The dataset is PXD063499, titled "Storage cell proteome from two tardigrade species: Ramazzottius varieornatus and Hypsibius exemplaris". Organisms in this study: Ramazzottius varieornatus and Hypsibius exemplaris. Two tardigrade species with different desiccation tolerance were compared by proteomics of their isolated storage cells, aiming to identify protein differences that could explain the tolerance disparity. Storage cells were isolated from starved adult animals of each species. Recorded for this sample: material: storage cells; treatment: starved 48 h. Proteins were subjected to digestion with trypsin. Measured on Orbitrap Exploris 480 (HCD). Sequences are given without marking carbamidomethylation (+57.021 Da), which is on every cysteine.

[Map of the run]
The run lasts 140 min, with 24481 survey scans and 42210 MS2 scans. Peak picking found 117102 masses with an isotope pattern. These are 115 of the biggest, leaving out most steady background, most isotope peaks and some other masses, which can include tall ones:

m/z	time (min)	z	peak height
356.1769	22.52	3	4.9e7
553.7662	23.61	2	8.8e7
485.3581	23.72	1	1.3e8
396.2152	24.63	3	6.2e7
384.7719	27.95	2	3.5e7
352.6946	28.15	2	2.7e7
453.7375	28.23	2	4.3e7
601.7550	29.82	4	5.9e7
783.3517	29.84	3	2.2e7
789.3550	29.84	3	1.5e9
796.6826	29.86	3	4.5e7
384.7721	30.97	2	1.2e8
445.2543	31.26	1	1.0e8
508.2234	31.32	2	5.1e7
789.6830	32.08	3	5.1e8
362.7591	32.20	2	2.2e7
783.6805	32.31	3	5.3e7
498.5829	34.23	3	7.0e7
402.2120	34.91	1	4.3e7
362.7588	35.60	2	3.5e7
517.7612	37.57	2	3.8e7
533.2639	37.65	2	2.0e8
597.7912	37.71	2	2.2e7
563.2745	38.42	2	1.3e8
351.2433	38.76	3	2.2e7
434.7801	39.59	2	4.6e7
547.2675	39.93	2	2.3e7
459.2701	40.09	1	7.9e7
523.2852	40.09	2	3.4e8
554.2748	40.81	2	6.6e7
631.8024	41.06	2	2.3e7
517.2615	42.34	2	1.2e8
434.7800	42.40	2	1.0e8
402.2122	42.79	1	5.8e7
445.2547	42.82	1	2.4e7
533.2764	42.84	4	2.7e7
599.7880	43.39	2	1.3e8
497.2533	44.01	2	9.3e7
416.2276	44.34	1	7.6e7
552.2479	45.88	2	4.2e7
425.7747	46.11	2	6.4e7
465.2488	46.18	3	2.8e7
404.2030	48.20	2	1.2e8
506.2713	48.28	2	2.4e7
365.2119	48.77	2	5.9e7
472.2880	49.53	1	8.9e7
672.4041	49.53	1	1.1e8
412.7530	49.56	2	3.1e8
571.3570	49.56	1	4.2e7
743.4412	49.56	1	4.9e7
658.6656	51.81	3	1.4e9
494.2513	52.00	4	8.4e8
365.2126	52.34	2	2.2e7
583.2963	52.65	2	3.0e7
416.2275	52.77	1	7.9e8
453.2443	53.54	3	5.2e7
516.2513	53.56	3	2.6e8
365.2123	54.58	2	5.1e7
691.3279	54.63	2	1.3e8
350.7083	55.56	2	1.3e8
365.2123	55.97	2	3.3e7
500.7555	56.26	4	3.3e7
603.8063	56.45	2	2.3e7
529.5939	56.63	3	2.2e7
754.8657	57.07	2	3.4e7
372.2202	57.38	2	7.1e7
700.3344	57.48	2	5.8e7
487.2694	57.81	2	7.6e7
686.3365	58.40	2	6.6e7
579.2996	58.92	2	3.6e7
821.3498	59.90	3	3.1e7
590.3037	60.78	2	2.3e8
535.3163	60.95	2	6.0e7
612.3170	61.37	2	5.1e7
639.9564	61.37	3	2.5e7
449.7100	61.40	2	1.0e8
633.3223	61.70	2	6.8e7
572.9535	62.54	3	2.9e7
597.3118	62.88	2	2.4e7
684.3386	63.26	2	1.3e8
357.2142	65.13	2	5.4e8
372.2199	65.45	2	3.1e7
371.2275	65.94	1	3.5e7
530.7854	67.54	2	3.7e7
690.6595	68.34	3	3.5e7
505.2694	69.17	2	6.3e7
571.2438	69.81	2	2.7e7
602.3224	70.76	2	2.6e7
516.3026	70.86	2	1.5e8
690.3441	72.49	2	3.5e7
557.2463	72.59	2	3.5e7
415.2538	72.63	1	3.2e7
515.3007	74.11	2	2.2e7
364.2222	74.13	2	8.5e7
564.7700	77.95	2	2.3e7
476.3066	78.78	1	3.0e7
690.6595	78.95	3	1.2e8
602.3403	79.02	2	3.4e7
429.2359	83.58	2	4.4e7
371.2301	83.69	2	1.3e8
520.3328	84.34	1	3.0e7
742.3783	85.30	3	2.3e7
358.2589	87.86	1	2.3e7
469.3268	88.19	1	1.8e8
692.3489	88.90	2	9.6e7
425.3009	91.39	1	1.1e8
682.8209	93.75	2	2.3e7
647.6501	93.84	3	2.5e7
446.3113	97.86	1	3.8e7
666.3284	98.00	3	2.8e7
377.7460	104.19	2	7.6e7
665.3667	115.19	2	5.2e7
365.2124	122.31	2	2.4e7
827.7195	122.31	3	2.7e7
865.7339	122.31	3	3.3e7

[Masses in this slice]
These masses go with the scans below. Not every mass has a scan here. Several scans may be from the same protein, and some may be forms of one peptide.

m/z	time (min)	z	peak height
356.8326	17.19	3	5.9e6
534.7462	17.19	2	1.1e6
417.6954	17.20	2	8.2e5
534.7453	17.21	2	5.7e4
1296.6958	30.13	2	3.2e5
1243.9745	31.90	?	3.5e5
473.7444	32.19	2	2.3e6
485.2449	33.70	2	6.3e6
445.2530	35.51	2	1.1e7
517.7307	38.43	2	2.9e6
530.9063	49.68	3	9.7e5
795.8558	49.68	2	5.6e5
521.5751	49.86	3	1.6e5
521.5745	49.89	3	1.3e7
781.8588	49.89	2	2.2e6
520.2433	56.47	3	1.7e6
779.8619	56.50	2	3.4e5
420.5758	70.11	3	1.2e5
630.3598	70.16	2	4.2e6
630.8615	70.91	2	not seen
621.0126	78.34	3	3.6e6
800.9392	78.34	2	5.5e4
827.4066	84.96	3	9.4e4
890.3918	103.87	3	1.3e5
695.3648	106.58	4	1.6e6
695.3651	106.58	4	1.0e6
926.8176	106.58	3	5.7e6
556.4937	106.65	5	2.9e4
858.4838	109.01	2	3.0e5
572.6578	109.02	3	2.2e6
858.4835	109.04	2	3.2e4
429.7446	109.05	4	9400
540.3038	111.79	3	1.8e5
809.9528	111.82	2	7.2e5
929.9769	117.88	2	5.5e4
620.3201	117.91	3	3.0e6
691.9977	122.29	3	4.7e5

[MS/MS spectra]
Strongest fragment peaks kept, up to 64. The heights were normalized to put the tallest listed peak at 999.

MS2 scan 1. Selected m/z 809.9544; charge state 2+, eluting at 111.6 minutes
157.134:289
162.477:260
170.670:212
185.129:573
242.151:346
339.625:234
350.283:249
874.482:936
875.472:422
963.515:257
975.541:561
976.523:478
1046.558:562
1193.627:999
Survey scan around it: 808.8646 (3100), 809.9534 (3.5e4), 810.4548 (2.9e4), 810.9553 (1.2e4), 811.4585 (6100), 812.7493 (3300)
Call: IALQFATPLNVEFR 90%
From: Vitellogenin-6 (BV898_04117, A0A1W0X3L9)
Fragment matches: 874.482 (y7); 975.541 (y8 +T); 1046.558 (y9 +A); 1193.627 (y10 +F); 185.129 (b2 +IA); 157.134 (a2); 242.151 (int. LQ)

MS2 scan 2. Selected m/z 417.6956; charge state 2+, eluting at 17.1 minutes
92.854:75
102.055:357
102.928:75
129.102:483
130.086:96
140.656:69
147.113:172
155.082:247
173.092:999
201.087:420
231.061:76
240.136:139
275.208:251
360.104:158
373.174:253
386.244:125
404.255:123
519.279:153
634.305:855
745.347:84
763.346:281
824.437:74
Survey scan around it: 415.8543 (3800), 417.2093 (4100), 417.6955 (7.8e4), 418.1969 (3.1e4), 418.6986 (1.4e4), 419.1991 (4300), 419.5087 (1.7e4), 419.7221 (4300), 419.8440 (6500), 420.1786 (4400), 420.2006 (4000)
Call: AEDDEKK 99%
From: Vitellogenin-6 (BV898_04117, A0A1W0X3L9)
Fragment matches: 147.113 (y1 +K); 275.208 (y2 +K); 404.255 (y3 +E); 519.279 (y4 +D); 634.305 (y5 +D); 763.346 (y6 +E); 201.087 (b2 +AE); 129.102 (y1-H2O); 130.086 (y1-NH3); 386.244 (y3-H2O); 373.174 (y6-H2O^2); 173.092 (a2); 231.061 (int. DD); 360.104 (int. EDD); 102.055 (E immonium)

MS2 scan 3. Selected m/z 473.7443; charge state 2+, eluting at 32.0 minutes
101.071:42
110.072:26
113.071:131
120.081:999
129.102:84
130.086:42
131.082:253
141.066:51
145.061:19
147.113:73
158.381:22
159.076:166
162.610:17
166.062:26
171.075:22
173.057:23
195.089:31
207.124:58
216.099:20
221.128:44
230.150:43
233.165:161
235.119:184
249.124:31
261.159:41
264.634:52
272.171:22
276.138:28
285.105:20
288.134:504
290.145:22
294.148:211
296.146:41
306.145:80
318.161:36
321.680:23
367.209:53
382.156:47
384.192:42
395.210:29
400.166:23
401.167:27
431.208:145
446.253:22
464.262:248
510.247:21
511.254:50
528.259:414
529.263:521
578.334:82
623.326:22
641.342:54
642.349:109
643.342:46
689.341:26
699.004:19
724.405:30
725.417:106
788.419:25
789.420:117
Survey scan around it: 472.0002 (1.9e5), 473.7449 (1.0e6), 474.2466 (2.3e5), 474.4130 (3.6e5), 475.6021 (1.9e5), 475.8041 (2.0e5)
Call: GTFLPHM[Oxidation]K 99%
From: Vitellogenin-6 (BV898_04117, A0A1W0X3L9)
Fragment matches: 147.113 (y1 +K); 294.148 (y2 +M[Oxidation]); 431.208 (y3 +H); 528.259 (y4 +P); 264.634 (y4^2); 641.342 (y5 +L); 788.419 (y6 +F); 159.076 (b2 +GT); 306.145 (b3 +F); 129.102 (y1-H2O); 130.086 (y1-NH3); 230.150 (y2-CH4SO); 276.138 (y2-H2O); 367.209 (y3-CH4SO); 464.262 (y4-CH4SO); 510.247 (y4-H2O); 141.066 (b2-H2O); 288.134 (b3-H2O); 131.082 (a2); 207.124 (int. PH-CO); 221.128 (int. TF-CO); 233.165 (int. FL-CO); 235.119 (int. PH); 249.124 (int. TF); 261.159 (int. FL); 382.156 (int. PHM[Oxidation]); 110.072 (H immonium); 120.081 (F immonium)

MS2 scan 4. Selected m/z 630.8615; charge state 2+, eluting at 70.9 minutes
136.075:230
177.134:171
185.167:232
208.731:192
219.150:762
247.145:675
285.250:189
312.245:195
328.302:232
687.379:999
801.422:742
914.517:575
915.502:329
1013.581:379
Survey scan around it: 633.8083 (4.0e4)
Call: FVVINPQTVSR with an M+1 precursor 90%
From: Vitellogenin-6 (BV898_04117, A0A1W0X3L9)
Fragment matches: 687.379 (y6); 801.422 (y7 +N); 914.517 (y8 +I); 1013.581 (y9 +V); 247.145 (b2 +FV); 219.150 (a2)

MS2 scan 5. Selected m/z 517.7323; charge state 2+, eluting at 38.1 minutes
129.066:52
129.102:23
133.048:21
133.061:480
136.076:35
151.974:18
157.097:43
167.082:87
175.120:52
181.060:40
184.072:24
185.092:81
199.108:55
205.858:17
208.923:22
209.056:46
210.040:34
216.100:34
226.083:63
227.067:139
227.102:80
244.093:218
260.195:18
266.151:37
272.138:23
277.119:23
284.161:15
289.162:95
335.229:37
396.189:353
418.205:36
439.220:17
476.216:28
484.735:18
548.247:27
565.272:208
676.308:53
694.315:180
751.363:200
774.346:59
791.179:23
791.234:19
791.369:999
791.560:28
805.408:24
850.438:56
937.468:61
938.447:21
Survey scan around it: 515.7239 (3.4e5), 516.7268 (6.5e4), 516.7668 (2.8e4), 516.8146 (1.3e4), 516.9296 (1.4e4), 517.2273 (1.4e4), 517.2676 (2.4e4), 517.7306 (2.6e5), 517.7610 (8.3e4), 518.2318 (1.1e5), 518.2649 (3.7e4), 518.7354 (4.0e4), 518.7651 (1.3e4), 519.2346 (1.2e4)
Call: DQPEFENR 98%
From: Vitellogenin-6 (BV898_04117, A0A1W0X3L9)
Fragment matches: 175.120 (y1 +R); 289.162 (y2 +N); 418.205 (y3 +E); 565.272 (y4 +F); 694.315 (y5 +E); 791.369 (y6 +P); 396.189 (y6^2); 244.093 (b2 +DQ); 272.138 (y2-NH3); 548.247 (y4-NH3); 676.308 (y5-H2O); 774.346 (y6-NH3); 226.083 (b2-H2O); 227.067 (b2-NH3); 216.100 (a2); 199.108 (int. PE-CO); 227.102 (int. PE); 277.119 (int. EF)

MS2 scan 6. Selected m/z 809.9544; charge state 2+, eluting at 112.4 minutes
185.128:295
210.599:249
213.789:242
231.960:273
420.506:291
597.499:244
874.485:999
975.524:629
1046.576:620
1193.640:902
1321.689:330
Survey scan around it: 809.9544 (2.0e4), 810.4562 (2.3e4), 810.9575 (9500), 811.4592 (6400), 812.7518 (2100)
The same precursor as scan 1. Shared peaks include scan 1's b2, y7, y8, y9 and y10.
Call: IALQFATPLNVEFR 90%
From: Vitellogenin-6 (BV898_04117, A0A1W0X3L9)
Fragment matches: 874.485 (y7); 975.524 (y8 +T); 1046.576 (y9 +A); 1193.640 (y10 +F); 1321.689 (y11 +Q); 185.128 (b2 +IA)

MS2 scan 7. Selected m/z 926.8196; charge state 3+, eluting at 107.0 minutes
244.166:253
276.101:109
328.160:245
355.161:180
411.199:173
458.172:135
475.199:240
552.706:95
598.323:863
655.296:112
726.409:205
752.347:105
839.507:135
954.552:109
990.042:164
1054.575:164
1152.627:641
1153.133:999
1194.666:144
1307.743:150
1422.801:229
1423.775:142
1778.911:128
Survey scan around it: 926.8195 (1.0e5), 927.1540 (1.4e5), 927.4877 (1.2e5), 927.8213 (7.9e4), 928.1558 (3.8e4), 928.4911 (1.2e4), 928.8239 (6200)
Call: AAGQM[Oxidation]PVESINEIDQLLNLKPQEPK 90%
From: Vitellogenin-6 (BV898_04117, A0A1W0X3L9)
Fragment matches: 244.166 (y2 +PK); 598.323 (y5 +PQE); 726.409 (y6 +K); 839.507 (y7 +L); 1307.743 (y11); 1422.801 (y12 +D); 990.042 (y17^2); 1054.575 (y18^2 +E); 1152.627 (y20^2 +PV); 328.160 (b4); 475.199 (b5 +M[Oxidation]); 411.199 (b5-CH4SO); 458.172 (b5-NH3); 276.101 (int. QM[Oxidation]); 355.161 (int. PQE); 1153.133 (y20^2 isotope)

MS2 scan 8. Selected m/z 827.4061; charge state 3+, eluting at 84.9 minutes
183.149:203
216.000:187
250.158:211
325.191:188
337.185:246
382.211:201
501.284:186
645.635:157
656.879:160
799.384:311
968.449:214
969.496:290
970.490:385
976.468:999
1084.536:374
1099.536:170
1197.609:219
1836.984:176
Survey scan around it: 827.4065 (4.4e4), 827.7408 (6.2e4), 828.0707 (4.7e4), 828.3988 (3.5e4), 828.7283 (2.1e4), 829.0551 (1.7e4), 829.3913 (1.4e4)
Call: GPINFPETNANQIDGLHM[Oxidation]INP[Oxidation]R 20%; or GPINFPETNANQIDGLH[Oxidation]M[Oxidation]INPR 15%
The peaks do not settle the modification site.
From: Vitellogenin-6 (BV898_04117, A0A1W0X3L9), if the peptide is right
Fragment matches (top candidate): 799.384 (y6); 969.496 (y8 +GL); 1084.536 (y9 +D); 1197.609 (y10 +I); 976.468 (y17^2); 382.211 (b4); 250.158 (b3-H2O)

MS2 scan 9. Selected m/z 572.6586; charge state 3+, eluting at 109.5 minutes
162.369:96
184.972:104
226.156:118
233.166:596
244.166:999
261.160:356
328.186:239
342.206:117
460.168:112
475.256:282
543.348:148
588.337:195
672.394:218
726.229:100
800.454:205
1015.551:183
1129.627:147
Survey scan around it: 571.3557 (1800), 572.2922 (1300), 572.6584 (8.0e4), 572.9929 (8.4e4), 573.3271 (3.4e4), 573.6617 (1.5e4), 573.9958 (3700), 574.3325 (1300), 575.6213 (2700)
Call: FIVDLISQQESVIPK 99%
From: Vitellogenin-6 (BV898_04117, A0A1W0X3L9)
Fragment matches: 244.166 (y2 +PK); 543.348 (y5 +SVI); 672.394 (y6 +E); 800.454 (y7 +Q); 1015.551 (y9 +SQ); 261.160 (b2 +FI); 475.256 (b4 +VD); 588.337 (b5 +L); 226.156 (y2-H2O); 328.186 (y6-NH3^2); 233.166 (a2); 342.206 (int. DLI)

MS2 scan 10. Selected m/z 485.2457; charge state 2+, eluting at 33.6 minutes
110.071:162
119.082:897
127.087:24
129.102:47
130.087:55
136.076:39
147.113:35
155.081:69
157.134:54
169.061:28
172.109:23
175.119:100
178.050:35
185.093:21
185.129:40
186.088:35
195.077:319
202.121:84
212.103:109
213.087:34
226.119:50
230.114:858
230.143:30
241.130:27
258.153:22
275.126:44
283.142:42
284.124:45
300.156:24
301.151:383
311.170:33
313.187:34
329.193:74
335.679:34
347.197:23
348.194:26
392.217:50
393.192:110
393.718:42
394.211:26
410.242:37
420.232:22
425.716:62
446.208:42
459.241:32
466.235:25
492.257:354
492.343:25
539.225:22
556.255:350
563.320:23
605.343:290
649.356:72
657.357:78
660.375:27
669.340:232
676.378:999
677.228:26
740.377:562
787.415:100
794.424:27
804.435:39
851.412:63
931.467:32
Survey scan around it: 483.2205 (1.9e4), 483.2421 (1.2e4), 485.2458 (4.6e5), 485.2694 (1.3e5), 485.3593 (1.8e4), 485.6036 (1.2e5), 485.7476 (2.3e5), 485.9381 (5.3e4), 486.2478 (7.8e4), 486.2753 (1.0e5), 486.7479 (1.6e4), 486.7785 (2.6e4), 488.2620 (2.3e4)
Call: TQAIYAM[Oxidation]R 90%
From: Vitellogenin-6 (BV898_04117, A0A1W0X3L9)
Fragment matches: 175.119 (y1 +R); 393.192 (y3 +AM[Oxidation]); 556.255 (y4 +Y); 669.340 (y5 +I); 740.377 (y6 +A); 230.114 (b2 +TQ); 301.151 (b3 +A); 329.193 (y3-CH4SO); 492.257 (y4-CH4SO); 539.225 (y4-NH3); 605.343 (y5-CH4SO); 676.378 (y6-CH4SO); 804.435 (y7-CH4SO); 851.412 (y7-NH3); 212.103 (b2-H2O); 213.087 (b2-NH3); 283.142 (b3-H2O); 284.124 (b3-NH3); 202.121 (a2); 313.187 (int. QAI); 348.194 (int. AIY); 136.076 (Y immonium)

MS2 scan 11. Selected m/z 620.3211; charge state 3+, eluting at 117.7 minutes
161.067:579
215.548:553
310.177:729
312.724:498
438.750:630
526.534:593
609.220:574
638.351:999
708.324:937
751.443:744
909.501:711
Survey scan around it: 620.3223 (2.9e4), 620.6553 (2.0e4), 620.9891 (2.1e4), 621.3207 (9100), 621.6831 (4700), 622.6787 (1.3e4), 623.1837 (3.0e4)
Call: QSTDYLIESAISAAVYK 90%
From: Vitellogenin-6 (BV898_04117, A0A1W0X3L9)
Fragment matches: 310.177 (y2 +YK); 638.351 (y6); 751.443 (y7 +I); 909.501 (y9 +SA); 708.324 (b6)

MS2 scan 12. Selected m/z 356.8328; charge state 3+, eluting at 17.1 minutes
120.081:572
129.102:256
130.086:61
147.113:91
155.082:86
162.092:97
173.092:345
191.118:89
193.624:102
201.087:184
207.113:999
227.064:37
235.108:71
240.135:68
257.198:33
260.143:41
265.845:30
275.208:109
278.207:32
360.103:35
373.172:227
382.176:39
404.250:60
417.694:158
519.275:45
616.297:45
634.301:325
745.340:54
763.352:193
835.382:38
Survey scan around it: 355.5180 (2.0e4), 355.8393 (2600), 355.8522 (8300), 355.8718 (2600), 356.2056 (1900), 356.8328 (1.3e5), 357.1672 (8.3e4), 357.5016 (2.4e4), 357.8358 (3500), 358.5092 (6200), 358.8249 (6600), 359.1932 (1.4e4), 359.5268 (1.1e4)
Relative to scan 2, this peptide measures about 234.10 Da heavier. The two peak together, so the shorter may have broken off the longer in the ion source. The peaks in common include that scan's y1, y2, y3, y4, y5 and y6.
Call: SFAEDDEKK 99%
From: Vitellogenin-6 (BV898_04117, A0A1W0X3L9)
Fragment matches: 147.113 (y1 +K); 275.208 (y2 +K); 404.250 (y3 +E); 519.275 (y4 +D); 260.143 (y4^2); 634.301 (y5 +D); 763.352 (y6 +E); 382.176 (y6^2); 417.694 (y7^2 +A); 235.108 (b2 +SF); 129.102 (y1-H2O); 130.086 (y1-NH3); 257.198 (y2-H2O); 193.624 (y3-H2O^2); 616.297 (y5-H2O); 745.340 (y6-H2O); 373.172 (y6-H2O^2); 207.113 (a2); 173.092 (int. AE-CO); 201.087 (int. AE); 360.103 (int. EDD); 120.081 (F immonium)

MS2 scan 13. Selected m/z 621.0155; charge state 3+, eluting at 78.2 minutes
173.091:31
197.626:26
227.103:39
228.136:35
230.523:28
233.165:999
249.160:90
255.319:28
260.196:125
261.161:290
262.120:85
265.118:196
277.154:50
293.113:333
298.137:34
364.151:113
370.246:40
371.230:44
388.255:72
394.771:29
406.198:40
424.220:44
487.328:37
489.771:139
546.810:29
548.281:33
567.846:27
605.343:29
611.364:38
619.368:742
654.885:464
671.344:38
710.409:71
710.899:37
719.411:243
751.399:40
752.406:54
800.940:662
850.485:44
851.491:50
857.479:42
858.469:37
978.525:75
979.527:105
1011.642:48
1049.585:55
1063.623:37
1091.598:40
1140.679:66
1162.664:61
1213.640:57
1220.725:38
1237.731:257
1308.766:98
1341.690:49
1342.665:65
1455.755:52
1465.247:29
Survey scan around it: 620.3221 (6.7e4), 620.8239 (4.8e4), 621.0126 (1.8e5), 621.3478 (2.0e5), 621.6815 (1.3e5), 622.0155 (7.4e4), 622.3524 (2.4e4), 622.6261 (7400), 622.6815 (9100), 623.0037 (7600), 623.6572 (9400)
Call: FLYEAPEASRPIVQLK 99%
From: Vitellogenin-6 (BV898_04117, A0A1W0X3L9)
Fragment matches: 260.196 (y2 +LK); 388.255 (y3 +Q); 487.328 (y4 +V); 1011.642 (y9); 1140.679 (y10 +E); 1237.731 (y11 +P); 619.368 (y11^2); 1308.766 (y12 +A); 654.885 (y12^2); 719.411 (y13^2 +E); 800.940 (y14^2 +Y); 857.479 (y15^2 +L); 261.161 (b2 +FL); 424.220 (b3 +Y); 370.246 (y3-H2O); 371.230 (y3-NH3); 710.409 (y13-H2O^2); 710.899 (y13-NH3^2); 1455.755 (b13-H2O); 233.165 (a2); 227.103 (int. PE); 228.136 (int. VQ); 249.160 (int. LY-CO); 265.118 (int. YE-CO); 277.154 (int. LY); 293.113 (int. YE); 364.151 (int. YEA); 406.198 (int. LYE)

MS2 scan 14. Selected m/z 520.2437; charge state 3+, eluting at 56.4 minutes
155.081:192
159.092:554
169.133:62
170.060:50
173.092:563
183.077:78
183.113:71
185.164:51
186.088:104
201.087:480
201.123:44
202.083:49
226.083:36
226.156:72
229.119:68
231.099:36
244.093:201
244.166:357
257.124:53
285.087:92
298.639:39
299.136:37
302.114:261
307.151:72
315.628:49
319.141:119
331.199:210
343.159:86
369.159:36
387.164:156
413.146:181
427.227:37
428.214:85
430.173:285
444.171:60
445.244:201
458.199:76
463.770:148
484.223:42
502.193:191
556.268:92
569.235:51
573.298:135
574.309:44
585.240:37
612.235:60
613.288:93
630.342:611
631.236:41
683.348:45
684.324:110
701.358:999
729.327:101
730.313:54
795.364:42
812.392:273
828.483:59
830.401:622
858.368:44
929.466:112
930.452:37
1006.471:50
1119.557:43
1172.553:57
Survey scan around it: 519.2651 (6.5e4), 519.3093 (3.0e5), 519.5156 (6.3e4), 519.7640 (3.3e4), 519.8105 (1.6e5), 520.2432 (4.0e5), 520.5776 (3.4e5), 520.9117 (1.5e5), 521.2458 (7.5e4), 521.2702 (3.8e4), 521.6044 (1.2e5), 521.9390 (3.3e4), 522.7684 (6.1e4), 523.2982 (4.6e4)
Call: AEWDQVEAGQNSPK 99%
From: Vitellogenin-6 (BV898_04117, A0A1W0X3L9)
Fragment matches: 244.166 (y2 +PK); 331.199 (y3 +S); 445.244 (y4 +N); 573.298 (y5 +Q); 701.358 (y7 +AG); 830.401 (y8 +E); 929.466 (y9 +V); 1172.553 (y11 +DQ); 201.087 (b2 +AE); 387.164 (b3 +W); 502.193 (b4 +D); 729.327 (b6 +QV); 858.368 (b7 +E); 226.156 (y2-H2O); 427.227 (y4-H2O); 428.214 (y4-NH3); 556.268 (y5-NH3); 613.288 (y6-NH3); 307.151 (y6-NH3^2); 683.348 (y7-H2O); 684.324 (y7-NH3); 812.392 (y8-H2O); 183.077 (b2-H2O); 369.159 (b3-H2O); 612.235 (b5-H2O); 173.092 (a2); 186.088 (int. GQ); 201.123 (int. VE-CO); 202.083 (int. NS); 229.119 (int. VE); 244.093 (int. DQ); 257.124 (int. AGQ); 299.136 (int. NSP); 302.114 (int. WD); 343.159 (int. DQV); 430.173 (int. WDQ); 159.092 (W immonium)

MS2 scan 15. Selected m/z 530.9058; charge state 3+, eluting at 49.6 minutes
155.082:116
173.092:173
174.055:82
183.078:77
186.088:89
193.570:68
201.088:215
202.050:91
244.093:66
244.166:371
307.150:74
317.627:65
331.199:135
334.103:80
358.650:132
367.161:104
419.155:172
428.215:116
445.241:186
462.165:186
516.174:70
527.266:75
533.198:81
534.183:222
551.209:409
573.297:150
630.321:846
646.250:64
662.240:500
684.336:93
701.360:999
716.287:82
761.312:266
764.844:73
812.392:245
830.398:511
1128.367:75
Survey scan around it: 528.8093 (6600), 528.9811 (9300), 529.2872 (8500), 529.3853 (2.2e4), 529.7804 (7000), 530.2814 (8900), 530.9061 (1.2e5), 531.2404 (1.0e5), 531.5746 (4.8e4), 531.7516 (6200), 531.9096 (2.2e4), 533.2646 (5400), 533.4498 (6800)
Against scan 14, this peptide measures about 31.99 Da heavier. The peaks in common include that scan's b2, y2, y3, y4, y5, y7 and y8. Moved by the same mass: that scan's b3 to 419.155, b4 to 534.183, b6 to 761.312.
Call: AEW[Dioxidation]DQVEAGQNSPK 90%
From: Vitellogenin-6 (BV898_04117, A0A1W0X3L9)
Fragment matches: 244.166 (y2 +PK); 331.199 (y3 +S); 445.241 (y4 +N); 573.297 (y5 +Q); 630.321 (y6 +G); 701.360 (y7 +A); 830.398 (y8 +E); 201.088 (b2 +AE); 419.155 (b3 +W[Dioxidation]); 534.183 (b4 +D); 662.240 (b5 +Q); 761.312 (b6 +V); 428.215 (y4-NH3); 307.150 (y6-NH3^2); 684.336 (y7-NH3); 812.392 (y8-H2O); 183.078 (b2-H2O); 516.174 (b4-H2O); 173.092 (a2); 186.088 (int. GQ); 244.093 (int. DQ); 334.103 (int. W[Dioxidation]D); 462.165 (int. W[Dioxidation]DQ)

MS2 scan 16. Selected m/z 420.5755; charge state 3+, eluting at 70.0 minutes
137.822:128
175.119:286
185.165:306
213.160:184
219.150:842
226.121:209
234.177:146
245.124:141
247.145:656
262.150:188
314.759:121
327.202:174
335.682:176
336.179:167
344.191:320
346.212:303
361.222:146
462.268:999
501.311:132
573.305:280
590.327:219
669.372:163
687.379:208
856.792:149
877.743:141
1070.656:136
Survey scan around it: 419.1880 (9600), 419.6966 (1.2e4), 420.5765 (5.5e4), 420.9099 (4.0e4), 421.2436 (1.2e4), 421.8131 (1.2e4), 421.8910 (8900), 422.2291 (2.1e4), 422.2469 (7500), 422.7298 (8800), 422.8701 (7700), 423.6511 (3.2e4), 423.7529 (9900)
Call: FVVINPQTVSR 99%
From: Vitellogenin-6 (BV898_04117, A0A1W0X3L9)
Fragment matches: 175.119 (y1 +R); 262.150 (y2 +S); 361.222 (y3 +V); 462.268 (y4 +T); 590.327 (y5 +Q); 687.379 (y6 +P); 344.191 (y6^2); 247.145 (b2 +FV); 346.212 (b3 +V); 245.124 (y2-NH3); 573.305 (y5-NH3); 669.372 (y6-H2O); 335.682 (y6-NH3^2); 219.150 (a2); 185.165 (int. VI-CO); 213.160 (int. VI); 226.121 (int. PQ); 327.202 (int. VIN)

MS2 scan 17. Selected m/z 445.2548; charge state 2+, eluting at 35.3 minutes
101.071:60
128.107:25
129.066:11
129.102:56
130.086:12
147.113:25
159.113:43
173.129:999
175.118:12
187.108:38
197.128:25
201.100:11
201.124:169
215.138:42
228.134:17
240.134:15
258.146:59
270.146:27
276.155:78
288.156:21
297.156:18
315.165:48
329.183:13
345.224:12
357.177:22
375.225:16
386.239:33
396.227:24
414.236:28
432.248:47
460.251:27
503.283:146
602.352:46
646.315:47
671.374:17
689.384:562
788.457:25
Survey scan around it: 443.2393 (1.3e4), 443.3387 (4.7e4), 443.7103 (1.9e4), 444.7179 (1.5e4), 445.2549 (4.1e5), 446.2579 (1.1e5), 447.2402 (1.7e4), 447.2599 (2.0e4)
Call: TVSVAGVEK 99%
From: Vitellogenin-6 (BV898_04117, A0A1W0X3L9)
Fragment matches: 147.113 (y1 +K); 276.155 (y2 +E); 375.225 (y3 +V); 432.248 (y4 +G); 503.283 (y5 +A); 602.352 (y6 +V); 689.384 (y7 +S); 788.457 (y8 +V); 201.124 (b2 +TV); 288.156 (b3 +S); 129.102 (y1-H2O); 130.086 (y1-NH3); 258.146 (y2-H2O); 414.236 (y4-H2O); 671.374 (y7-H2O); 270.146 (b3-H2O); 173.129 (a2); 101.071 (int. AG-CO); 129.066 (int. AG); 159.113 (int. VS-CO); 187.108 (int. VS); 228.134 (int. VAG); 315.165 (int. SVAG); 357.177 (int. AGVE)

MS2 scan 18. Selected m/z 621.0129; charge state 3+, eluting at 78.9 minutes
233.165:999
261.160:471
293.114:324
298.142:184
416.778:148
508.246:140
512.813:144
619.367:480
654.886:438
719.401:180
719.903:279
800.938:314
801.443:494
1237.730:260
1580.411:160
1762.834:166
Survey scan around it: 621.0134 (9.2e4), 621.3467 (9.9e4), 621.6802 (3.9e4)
The same precursor as scan 13. Shared peaks include scan 13's b2, y11, y11^2, y12^2, y13^2 and y14^2.
Call: FLYEAPEASRPIVQLK 90%
From: Vitellogenin-6 (BV898_04117, A0A1W0X3L9)
Fragment matches: 1237.730 (y11); 619.367 (y11^2); 654.886 (y12^2 +A); 719.401 (y13^2 +E); 800.938 (y14^2 +Y); 261.160 (b2 +FL); 233.165 (a2); 293.114 (int. YE); 298.142 (int. EAP); 719.903 (y13^2 isotope); 801.443 (y14^2 isotope)

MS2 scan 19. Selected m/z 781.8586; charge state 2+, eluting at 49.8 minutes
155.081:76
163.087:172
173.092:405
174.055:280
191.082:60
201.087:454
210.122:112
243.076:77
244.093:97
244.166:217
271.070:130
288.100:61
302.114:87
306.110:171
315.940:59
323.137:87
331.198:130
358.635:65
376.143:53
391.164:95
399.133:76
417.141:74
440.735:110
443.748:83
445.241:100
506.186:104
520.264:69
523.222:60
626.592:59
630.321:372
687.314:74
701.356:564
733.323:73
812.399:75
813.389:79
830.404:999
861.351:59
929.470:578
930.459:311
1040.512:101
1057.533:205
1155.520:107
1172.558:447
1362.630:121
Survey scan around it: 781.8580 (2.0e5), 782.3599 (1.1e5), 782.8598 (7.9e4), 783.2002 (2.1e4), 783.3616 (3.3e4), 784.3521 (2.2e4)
Relative to scan 14, the neutral mass is about 3.99 Da heavier. The peaks in common include that scan's b2, y2, y3, y4, y7, y8, y9 and y11. Moved by the same mass: scan 14's b3 to 391.164, b4 to 506.186, b6 to 733.323.
Call: AEW[Trp->Kynurenin]DQVEAGQNSPK 90%
From: Vitellogenin-6 (BV898_04117, A0A1W0X3L9)
Fragment matches: 244.166 (y2 +PK); 331.198 (y3 +S); 445.241 (y4 +N); 630.321 (y6 +GQ); 701.356 (y7 +A); 830.404 (y8 +E); 929.470 (y9 +V); 1057.533 (y10 +Q); 1172.558 (y11 +D); 1362.630 (y12 +W[Trp->Kynurenin]); 201.087 (b2 +AE); 391.164 (b3 +W[Trp->Kynurenin]); 506.186 (b4 +D); 733.323 (b6 +QV); 812.399 (y8-H2O); 1040.512 (y10-NH3); 520.264 (y10-H2O^2); 1155.520 (y11-NH3); 173.092 (a2); 244.093 (int. DQ); 306.110 (int. W[Trp->Kynurenin]D)

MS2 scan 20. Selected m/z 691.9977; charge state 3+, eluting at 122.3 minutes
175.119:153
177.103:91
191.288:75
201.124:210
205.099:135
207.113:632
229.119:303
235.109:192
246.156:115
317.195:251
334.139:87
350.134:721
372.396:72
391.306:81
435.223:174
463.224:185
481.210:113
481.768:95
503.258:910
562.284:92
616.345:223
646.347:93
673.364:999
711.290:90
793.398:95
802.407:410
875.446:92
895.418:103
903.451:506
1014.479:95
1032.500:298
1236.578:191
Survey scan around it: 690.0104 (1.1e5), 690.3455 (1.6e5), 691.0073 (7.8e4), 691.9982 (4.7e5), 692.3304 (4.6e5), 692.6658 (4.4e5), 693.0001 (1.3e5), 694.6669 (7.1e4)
Call: SFDIVEFGFETEGLGEAAR 99%
From: Vitellogenin-6 (BV898_04117, A0A1W0X3L9)
Fragment matches: 175.119 (y1 +R); 246.156 (y2 +A); 317.195 (y3 +A); 503.258 (y5 +GE); 616.345 (y6 +L); 673.364 (y7 +G); 802.407 (y8 +E); 903.451 (y9 +T); 1032.500 (y10 +E); 1236.578 (y12 +GF); 235.109 (b2 +SF); 350.134 (b3 +D); 463.224 (b4 +I); 562.284 (b5 +V); 895.418 (b8 +EFG); 1014.479 (y10-H2O); 207.113 (a2); 435.223 (a4); 177.103 (int. FG-CO); 201.124 (int. DI-CO); 205.099 (int. FG); 229.119 (int. DI); 334.139 (int. EFG); 481.210 (int. EFGF)

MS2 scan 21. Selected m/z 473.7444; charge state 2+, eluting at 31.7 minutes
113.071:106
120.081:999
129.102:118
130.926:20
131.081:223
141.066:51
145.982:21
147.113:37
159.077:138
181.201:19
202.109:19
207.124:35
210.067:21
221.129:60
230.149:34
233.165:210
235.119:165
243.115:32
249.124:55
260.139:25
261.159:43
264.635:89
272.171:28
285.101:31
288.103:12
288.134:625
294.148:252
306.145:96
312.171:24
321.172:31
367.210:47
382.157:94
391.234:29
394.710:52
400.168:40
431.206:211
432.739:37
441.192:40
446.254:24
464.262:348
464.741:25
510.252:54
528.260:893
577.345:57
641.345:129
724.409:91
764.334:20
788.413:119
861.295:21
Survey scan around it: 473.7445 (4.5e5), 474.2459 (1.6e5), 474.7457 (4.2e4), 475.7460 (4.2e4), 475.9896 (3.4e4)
Same precursor as scan 3 and at about the same time. Shared peaks include that scan's b3, y1, y2, y3, y4, y4^2, y5 and y6.
Call: GTFLPHM[Oxidation]K 99%
From: Vitellogenin-6 (BV898_04117, A0A1W0X3L9)
Fragment matches: 147.113 (y1 +K); 294.148 (y2 +M[Oxidation]); 431.206 (y3 +H); 528.260 (y4 +P); 264.635 (y4^2); 641.345 (y5 +L); 321.172 (y5^2); 788.413 (y6 +F); 394.710 (y6^2); 159.077 (b2 +GT); 306.145 (b3 +F); 129.102 (y1-H2O); 230.149 (y2-CH4SO); 367.210 (y3-CH4SO); 464.262 (y4-CH4SO); 510.252 (y4-H2O); 577.345 (y5-CH4SO); 724.409 (y6-CH4SO); 141.066 (b2-H2O); 288.134 (b3-H2O); 131.081 (a2); 464.741 (prec-H2O^2); 207.124 (int. PH-CO); 221.129 (int. TF-CO); 233.165 (int. FL-CO); 235.119 (int. PH); 249.124 (int. TF); 261.159 (int. FL); 285.101 (int. HM[Oxidation]); 382.157 (int. PHM[Oxidation]); 120.081 (F immonium)

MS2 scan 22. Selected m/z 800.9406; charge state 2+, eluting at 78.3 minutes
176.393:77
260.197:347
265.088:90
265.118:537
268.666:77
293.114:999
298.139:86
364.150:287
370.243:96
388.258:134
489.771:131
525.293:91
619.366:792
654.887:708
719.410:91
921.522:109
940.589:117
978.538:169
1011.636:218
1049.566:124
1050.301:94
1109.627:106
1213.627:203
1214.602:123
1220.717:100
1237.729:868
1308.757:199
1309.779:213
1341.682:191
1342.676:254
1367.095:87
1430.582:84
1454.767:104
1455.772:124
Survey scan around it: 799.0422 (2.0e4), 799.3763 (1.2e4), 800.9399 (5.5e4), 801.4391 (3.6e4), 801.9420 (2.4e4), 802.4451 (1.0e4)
Compared with scan 18, this peptide measures about 260.15 Da lighter. The two peak together, so the shorter may have broken off the longer in the ion source. Shared peaks include that scan's y11, y11^2, y12^2 and y13^2.
Call: YEAPEASRPIVQLK 99%
From: Vitellogenin-6 (BV898_04117, A0A1W0X3L9)
Fragment matches: 260.197 (y2 +LK); 388.258 (y3 +Q); 940.589 (y8); 1011.636 (y9 +A); 1237.729 (y11 +PE); 619.366 (y11^2); 1308.757 (y12 +A); 654.887 (y12^2); 719.410 (y13^2 +E); 293.114 (b2 +YE); 364.150 (b3 +A); 1213.627 (b11); 1341.682 (b12 +Q); 1454.767 (b13 +L); 370.243 (y3-H2O); 1220.717 (y11-NH3); 265.118 (a2); 298.139 (int. EAP); 1342.676 (b12 isotope); 1455.772 (b13 isotope)

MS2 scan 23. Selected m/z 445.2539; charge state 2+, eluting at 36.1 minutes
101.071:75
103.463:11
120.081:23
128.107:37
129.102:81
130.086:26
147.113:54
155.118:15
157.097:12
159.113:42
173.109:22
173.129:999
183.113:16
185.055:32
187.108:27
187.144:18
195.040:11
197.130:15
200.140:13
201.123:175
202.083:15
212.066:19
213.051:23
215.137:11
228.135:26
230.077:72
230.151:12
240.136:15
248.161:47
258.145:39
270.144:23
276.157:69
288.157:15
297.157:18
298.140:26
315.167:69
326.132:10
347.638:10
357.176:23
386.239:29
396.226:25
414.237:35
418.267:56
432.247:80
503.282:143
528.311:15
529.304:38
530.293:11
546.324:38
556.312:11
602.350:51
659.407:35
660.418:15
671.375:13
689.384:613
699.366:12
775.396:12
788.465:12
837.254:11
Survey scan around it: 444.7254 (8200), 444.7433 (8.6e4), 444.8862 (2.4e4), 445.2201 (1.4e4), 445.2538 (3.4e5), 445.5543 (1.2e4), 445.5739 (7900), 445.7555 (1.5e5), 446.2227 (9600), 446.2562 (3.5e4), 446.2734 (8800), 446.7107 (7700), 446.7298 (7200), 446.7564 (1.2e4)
The same precursor as scan 17. Shared peaks include scan 17's b3, y1, y2, y4, y5, y6, y7 and y8.
Call: TVSVAGVEK 99%
From: Vitellogenin-6 (BV898_04117, A0A1W0X3L9)
Fragment matches: 147.113 (y1 +K); 276.157 (y2 +E); 432.247 (y4 +GV); 503.282 (y5 +A); 602.350 (y6 +V); 689.384 (y7 +S); 788.465 (y8 +V); 201.123 (b2 +TV); 288.157 (b3 +S); 129.102 (y1-H2O); 130.086 (y1-NH3); 258.145 (y2-H2O); 414.237 (y4-H2O); 671.375 (y7-H2O); 183.113 (b2-H2O); 270.144 (b3-H2O); 173.129 (a2); 157.097 (int. GV); 159.113 (int. VS-CO); 187.108 (int. VS); 228.135 (int. VAG); 315.167 (int. SVAG); 357.176 (int. AGVE)

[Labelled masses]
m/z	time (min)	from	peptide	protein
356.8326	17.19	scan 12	SFAEDDEKK	Vitellogenin-6 (A0A1W0X3L9)
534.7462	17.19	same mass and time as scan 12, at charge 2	SFAEDDEKK	Vitellogenin-6 (A0A1W0X3L9)
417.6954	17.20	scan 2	AEDDEKK	Vitellogenin-6 (A0A1W0X3L9)
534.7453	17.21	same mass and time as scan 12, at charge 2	SFAEDDEKK	Vitellogenin-6 (A0A1W0X3L9)
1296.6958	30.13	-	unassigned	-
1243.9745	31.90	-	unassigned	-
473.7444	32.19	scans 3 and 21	GTFLPHM[Oxidation]K	Vitellogenin-6 (A0A1W0X3L9)
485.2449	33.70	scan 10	TQAIYAM[Oxidation]R	Vitellogenin-6 (A0A1W0X3L9)
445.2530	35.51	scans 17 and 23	TVSVAGVEK	Vitellogenin-6 (A0A1W0X3L9)
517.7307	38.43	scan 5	DQPEFENR	Vitellogenin-6 (A0A1W0X3L9)
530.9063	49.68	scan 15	AEW[Dioxidation]DQVEAGQNSPK	Vitellogenin-6 (A0A1W0X3L9)
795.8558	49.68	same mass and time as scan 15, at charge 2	AEW[Dioxidation]DQVEAGQNSPK	Vitellogenin-6 (A0A1W0X3L9)
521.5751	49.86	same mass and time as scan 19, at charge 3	AEW[Trp->Kynurenin]DQVEAGQNSPK	Vitellogenin-6 (A0A1W0X3L9)
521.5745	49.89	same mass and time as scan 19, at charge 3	AEW[Trp->Kynurenin]DQVEAGQNSPK	Vitellogenin-6 (A0A1W0X3L9)
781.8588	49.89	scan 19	AEW[Trp->Kynurenin]DQVEAGQNSPK	Vitellogenin-6 (A0A1W0X3L9)
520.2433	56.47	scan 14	AEWDQVEAGQNSPK	Vitellogenin-6 (A0A1W0X3L9)
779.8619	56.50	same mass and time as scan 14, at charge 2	AEWDQVEAGQNSPK	Vitellogenin-6 (A0A1W0X3L9)
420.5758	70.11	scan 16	FVVINPQTVSR	Vitellogenin-6 (A0A1W0X3L9)
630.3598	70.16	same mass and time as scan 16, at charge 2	FVVINPQTVSR	Vitellogenin-6 (A0A1W0X3L9)
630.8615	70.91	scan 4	FVVINPQTVSR with an M+1 precursor	Vitellogenin-6 (A0A1W0X3L9)
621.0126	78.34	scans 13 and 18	FLYEAPEASRPIVQLK	Vitellogenin-6 (A0A1W0X3L9)
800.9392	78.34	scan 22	YEAPEASRPIVQLK	Vitellogenin-6 (A0A1W0X3L9)
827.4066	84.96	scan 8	GPINFPETNANQIDGLHM[Oxidation]INP[Oxidation]R (only a guess)	Vitellogenin-6 (A0A1W0X3L9), if the peptide is right
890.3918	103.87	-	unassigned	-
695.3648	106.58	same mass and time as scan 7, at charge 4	AAGQM[Oxidation]PVESINEIDQLLNLKPQEPK	Vitellogenin-6 (A0A1W0X3L9)
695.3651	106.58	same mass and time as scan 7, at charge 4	AAGQM[Oxidation]PVESINEIDQLLNLKPQEPK	Vitellogenin-6 (A0A1W0X3L9)
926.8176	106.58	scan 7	AAGQM[Oxidation]PVESINEIDQLLNLKPQEPK	Vitellogenin-6 (A0A1W0X3L9)
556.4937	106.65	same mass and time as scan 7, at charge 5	AAGQM[Oxidation]PVESINEIDQLLNLKPQEPK	Vitellogenin-6 (A0A1W0X3L9)
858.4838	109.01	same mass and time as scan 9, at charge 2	FIVDLISQQESVIPK	Vitellogenin-6 (A0A1W0X3L9)
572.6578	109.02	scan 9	FIVDLISQQESVIPK	Vitellogenin-6 (A0A1W0X3L9)
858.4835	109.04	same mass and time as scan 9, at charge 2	FIVDLISQQESVIPK	Vitellogenin-6 (A0A1W0X3L9)
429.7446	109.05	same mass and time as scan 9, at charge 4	FIVDLISQQESVIPK	Vitellogenin-6 (A0A1W0X3L9)
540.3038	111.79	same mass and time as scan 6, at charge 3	IALQFATPLNVEFR	Vitellogenin-6 (A0A1W0X3L9)
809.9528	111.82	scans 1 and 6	IALQFATPLNVEFR	Vitellogenin-6 (A0A1W0X3L9)
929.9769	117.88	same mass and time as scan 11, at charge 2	QSTDYLIESAISAAVYK	Vitellogenin-6 (A0A1W0X3L9)
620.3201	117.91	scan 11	QSTDYLIESAISAAVYK	Vitellogenin-6 (A0A1W0X3L9)
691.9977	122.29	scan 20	SFDIVEFGFETEGLGEAAR	Vitellogenin-6 (A0A1W0X3L9)

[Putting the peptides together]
- Scans 1, 2, 3, 4, 5, 6, 7, 9, 10, 11, 12, 13, 14, 15, 16, 17, 18, 19, 20, 21, 22 and 23: 15 peptides of Vitellogenin-6 (BV898_04117, A0A1W0X3L9). These scans cover residues 340-356, 415-430, 491-499, 597-610, 633-640, 660-668, 702-709, 798-811, 819-826, 859-877, 902-926 and 943-968 of its 1824 residues. Scan 8 may belong here too.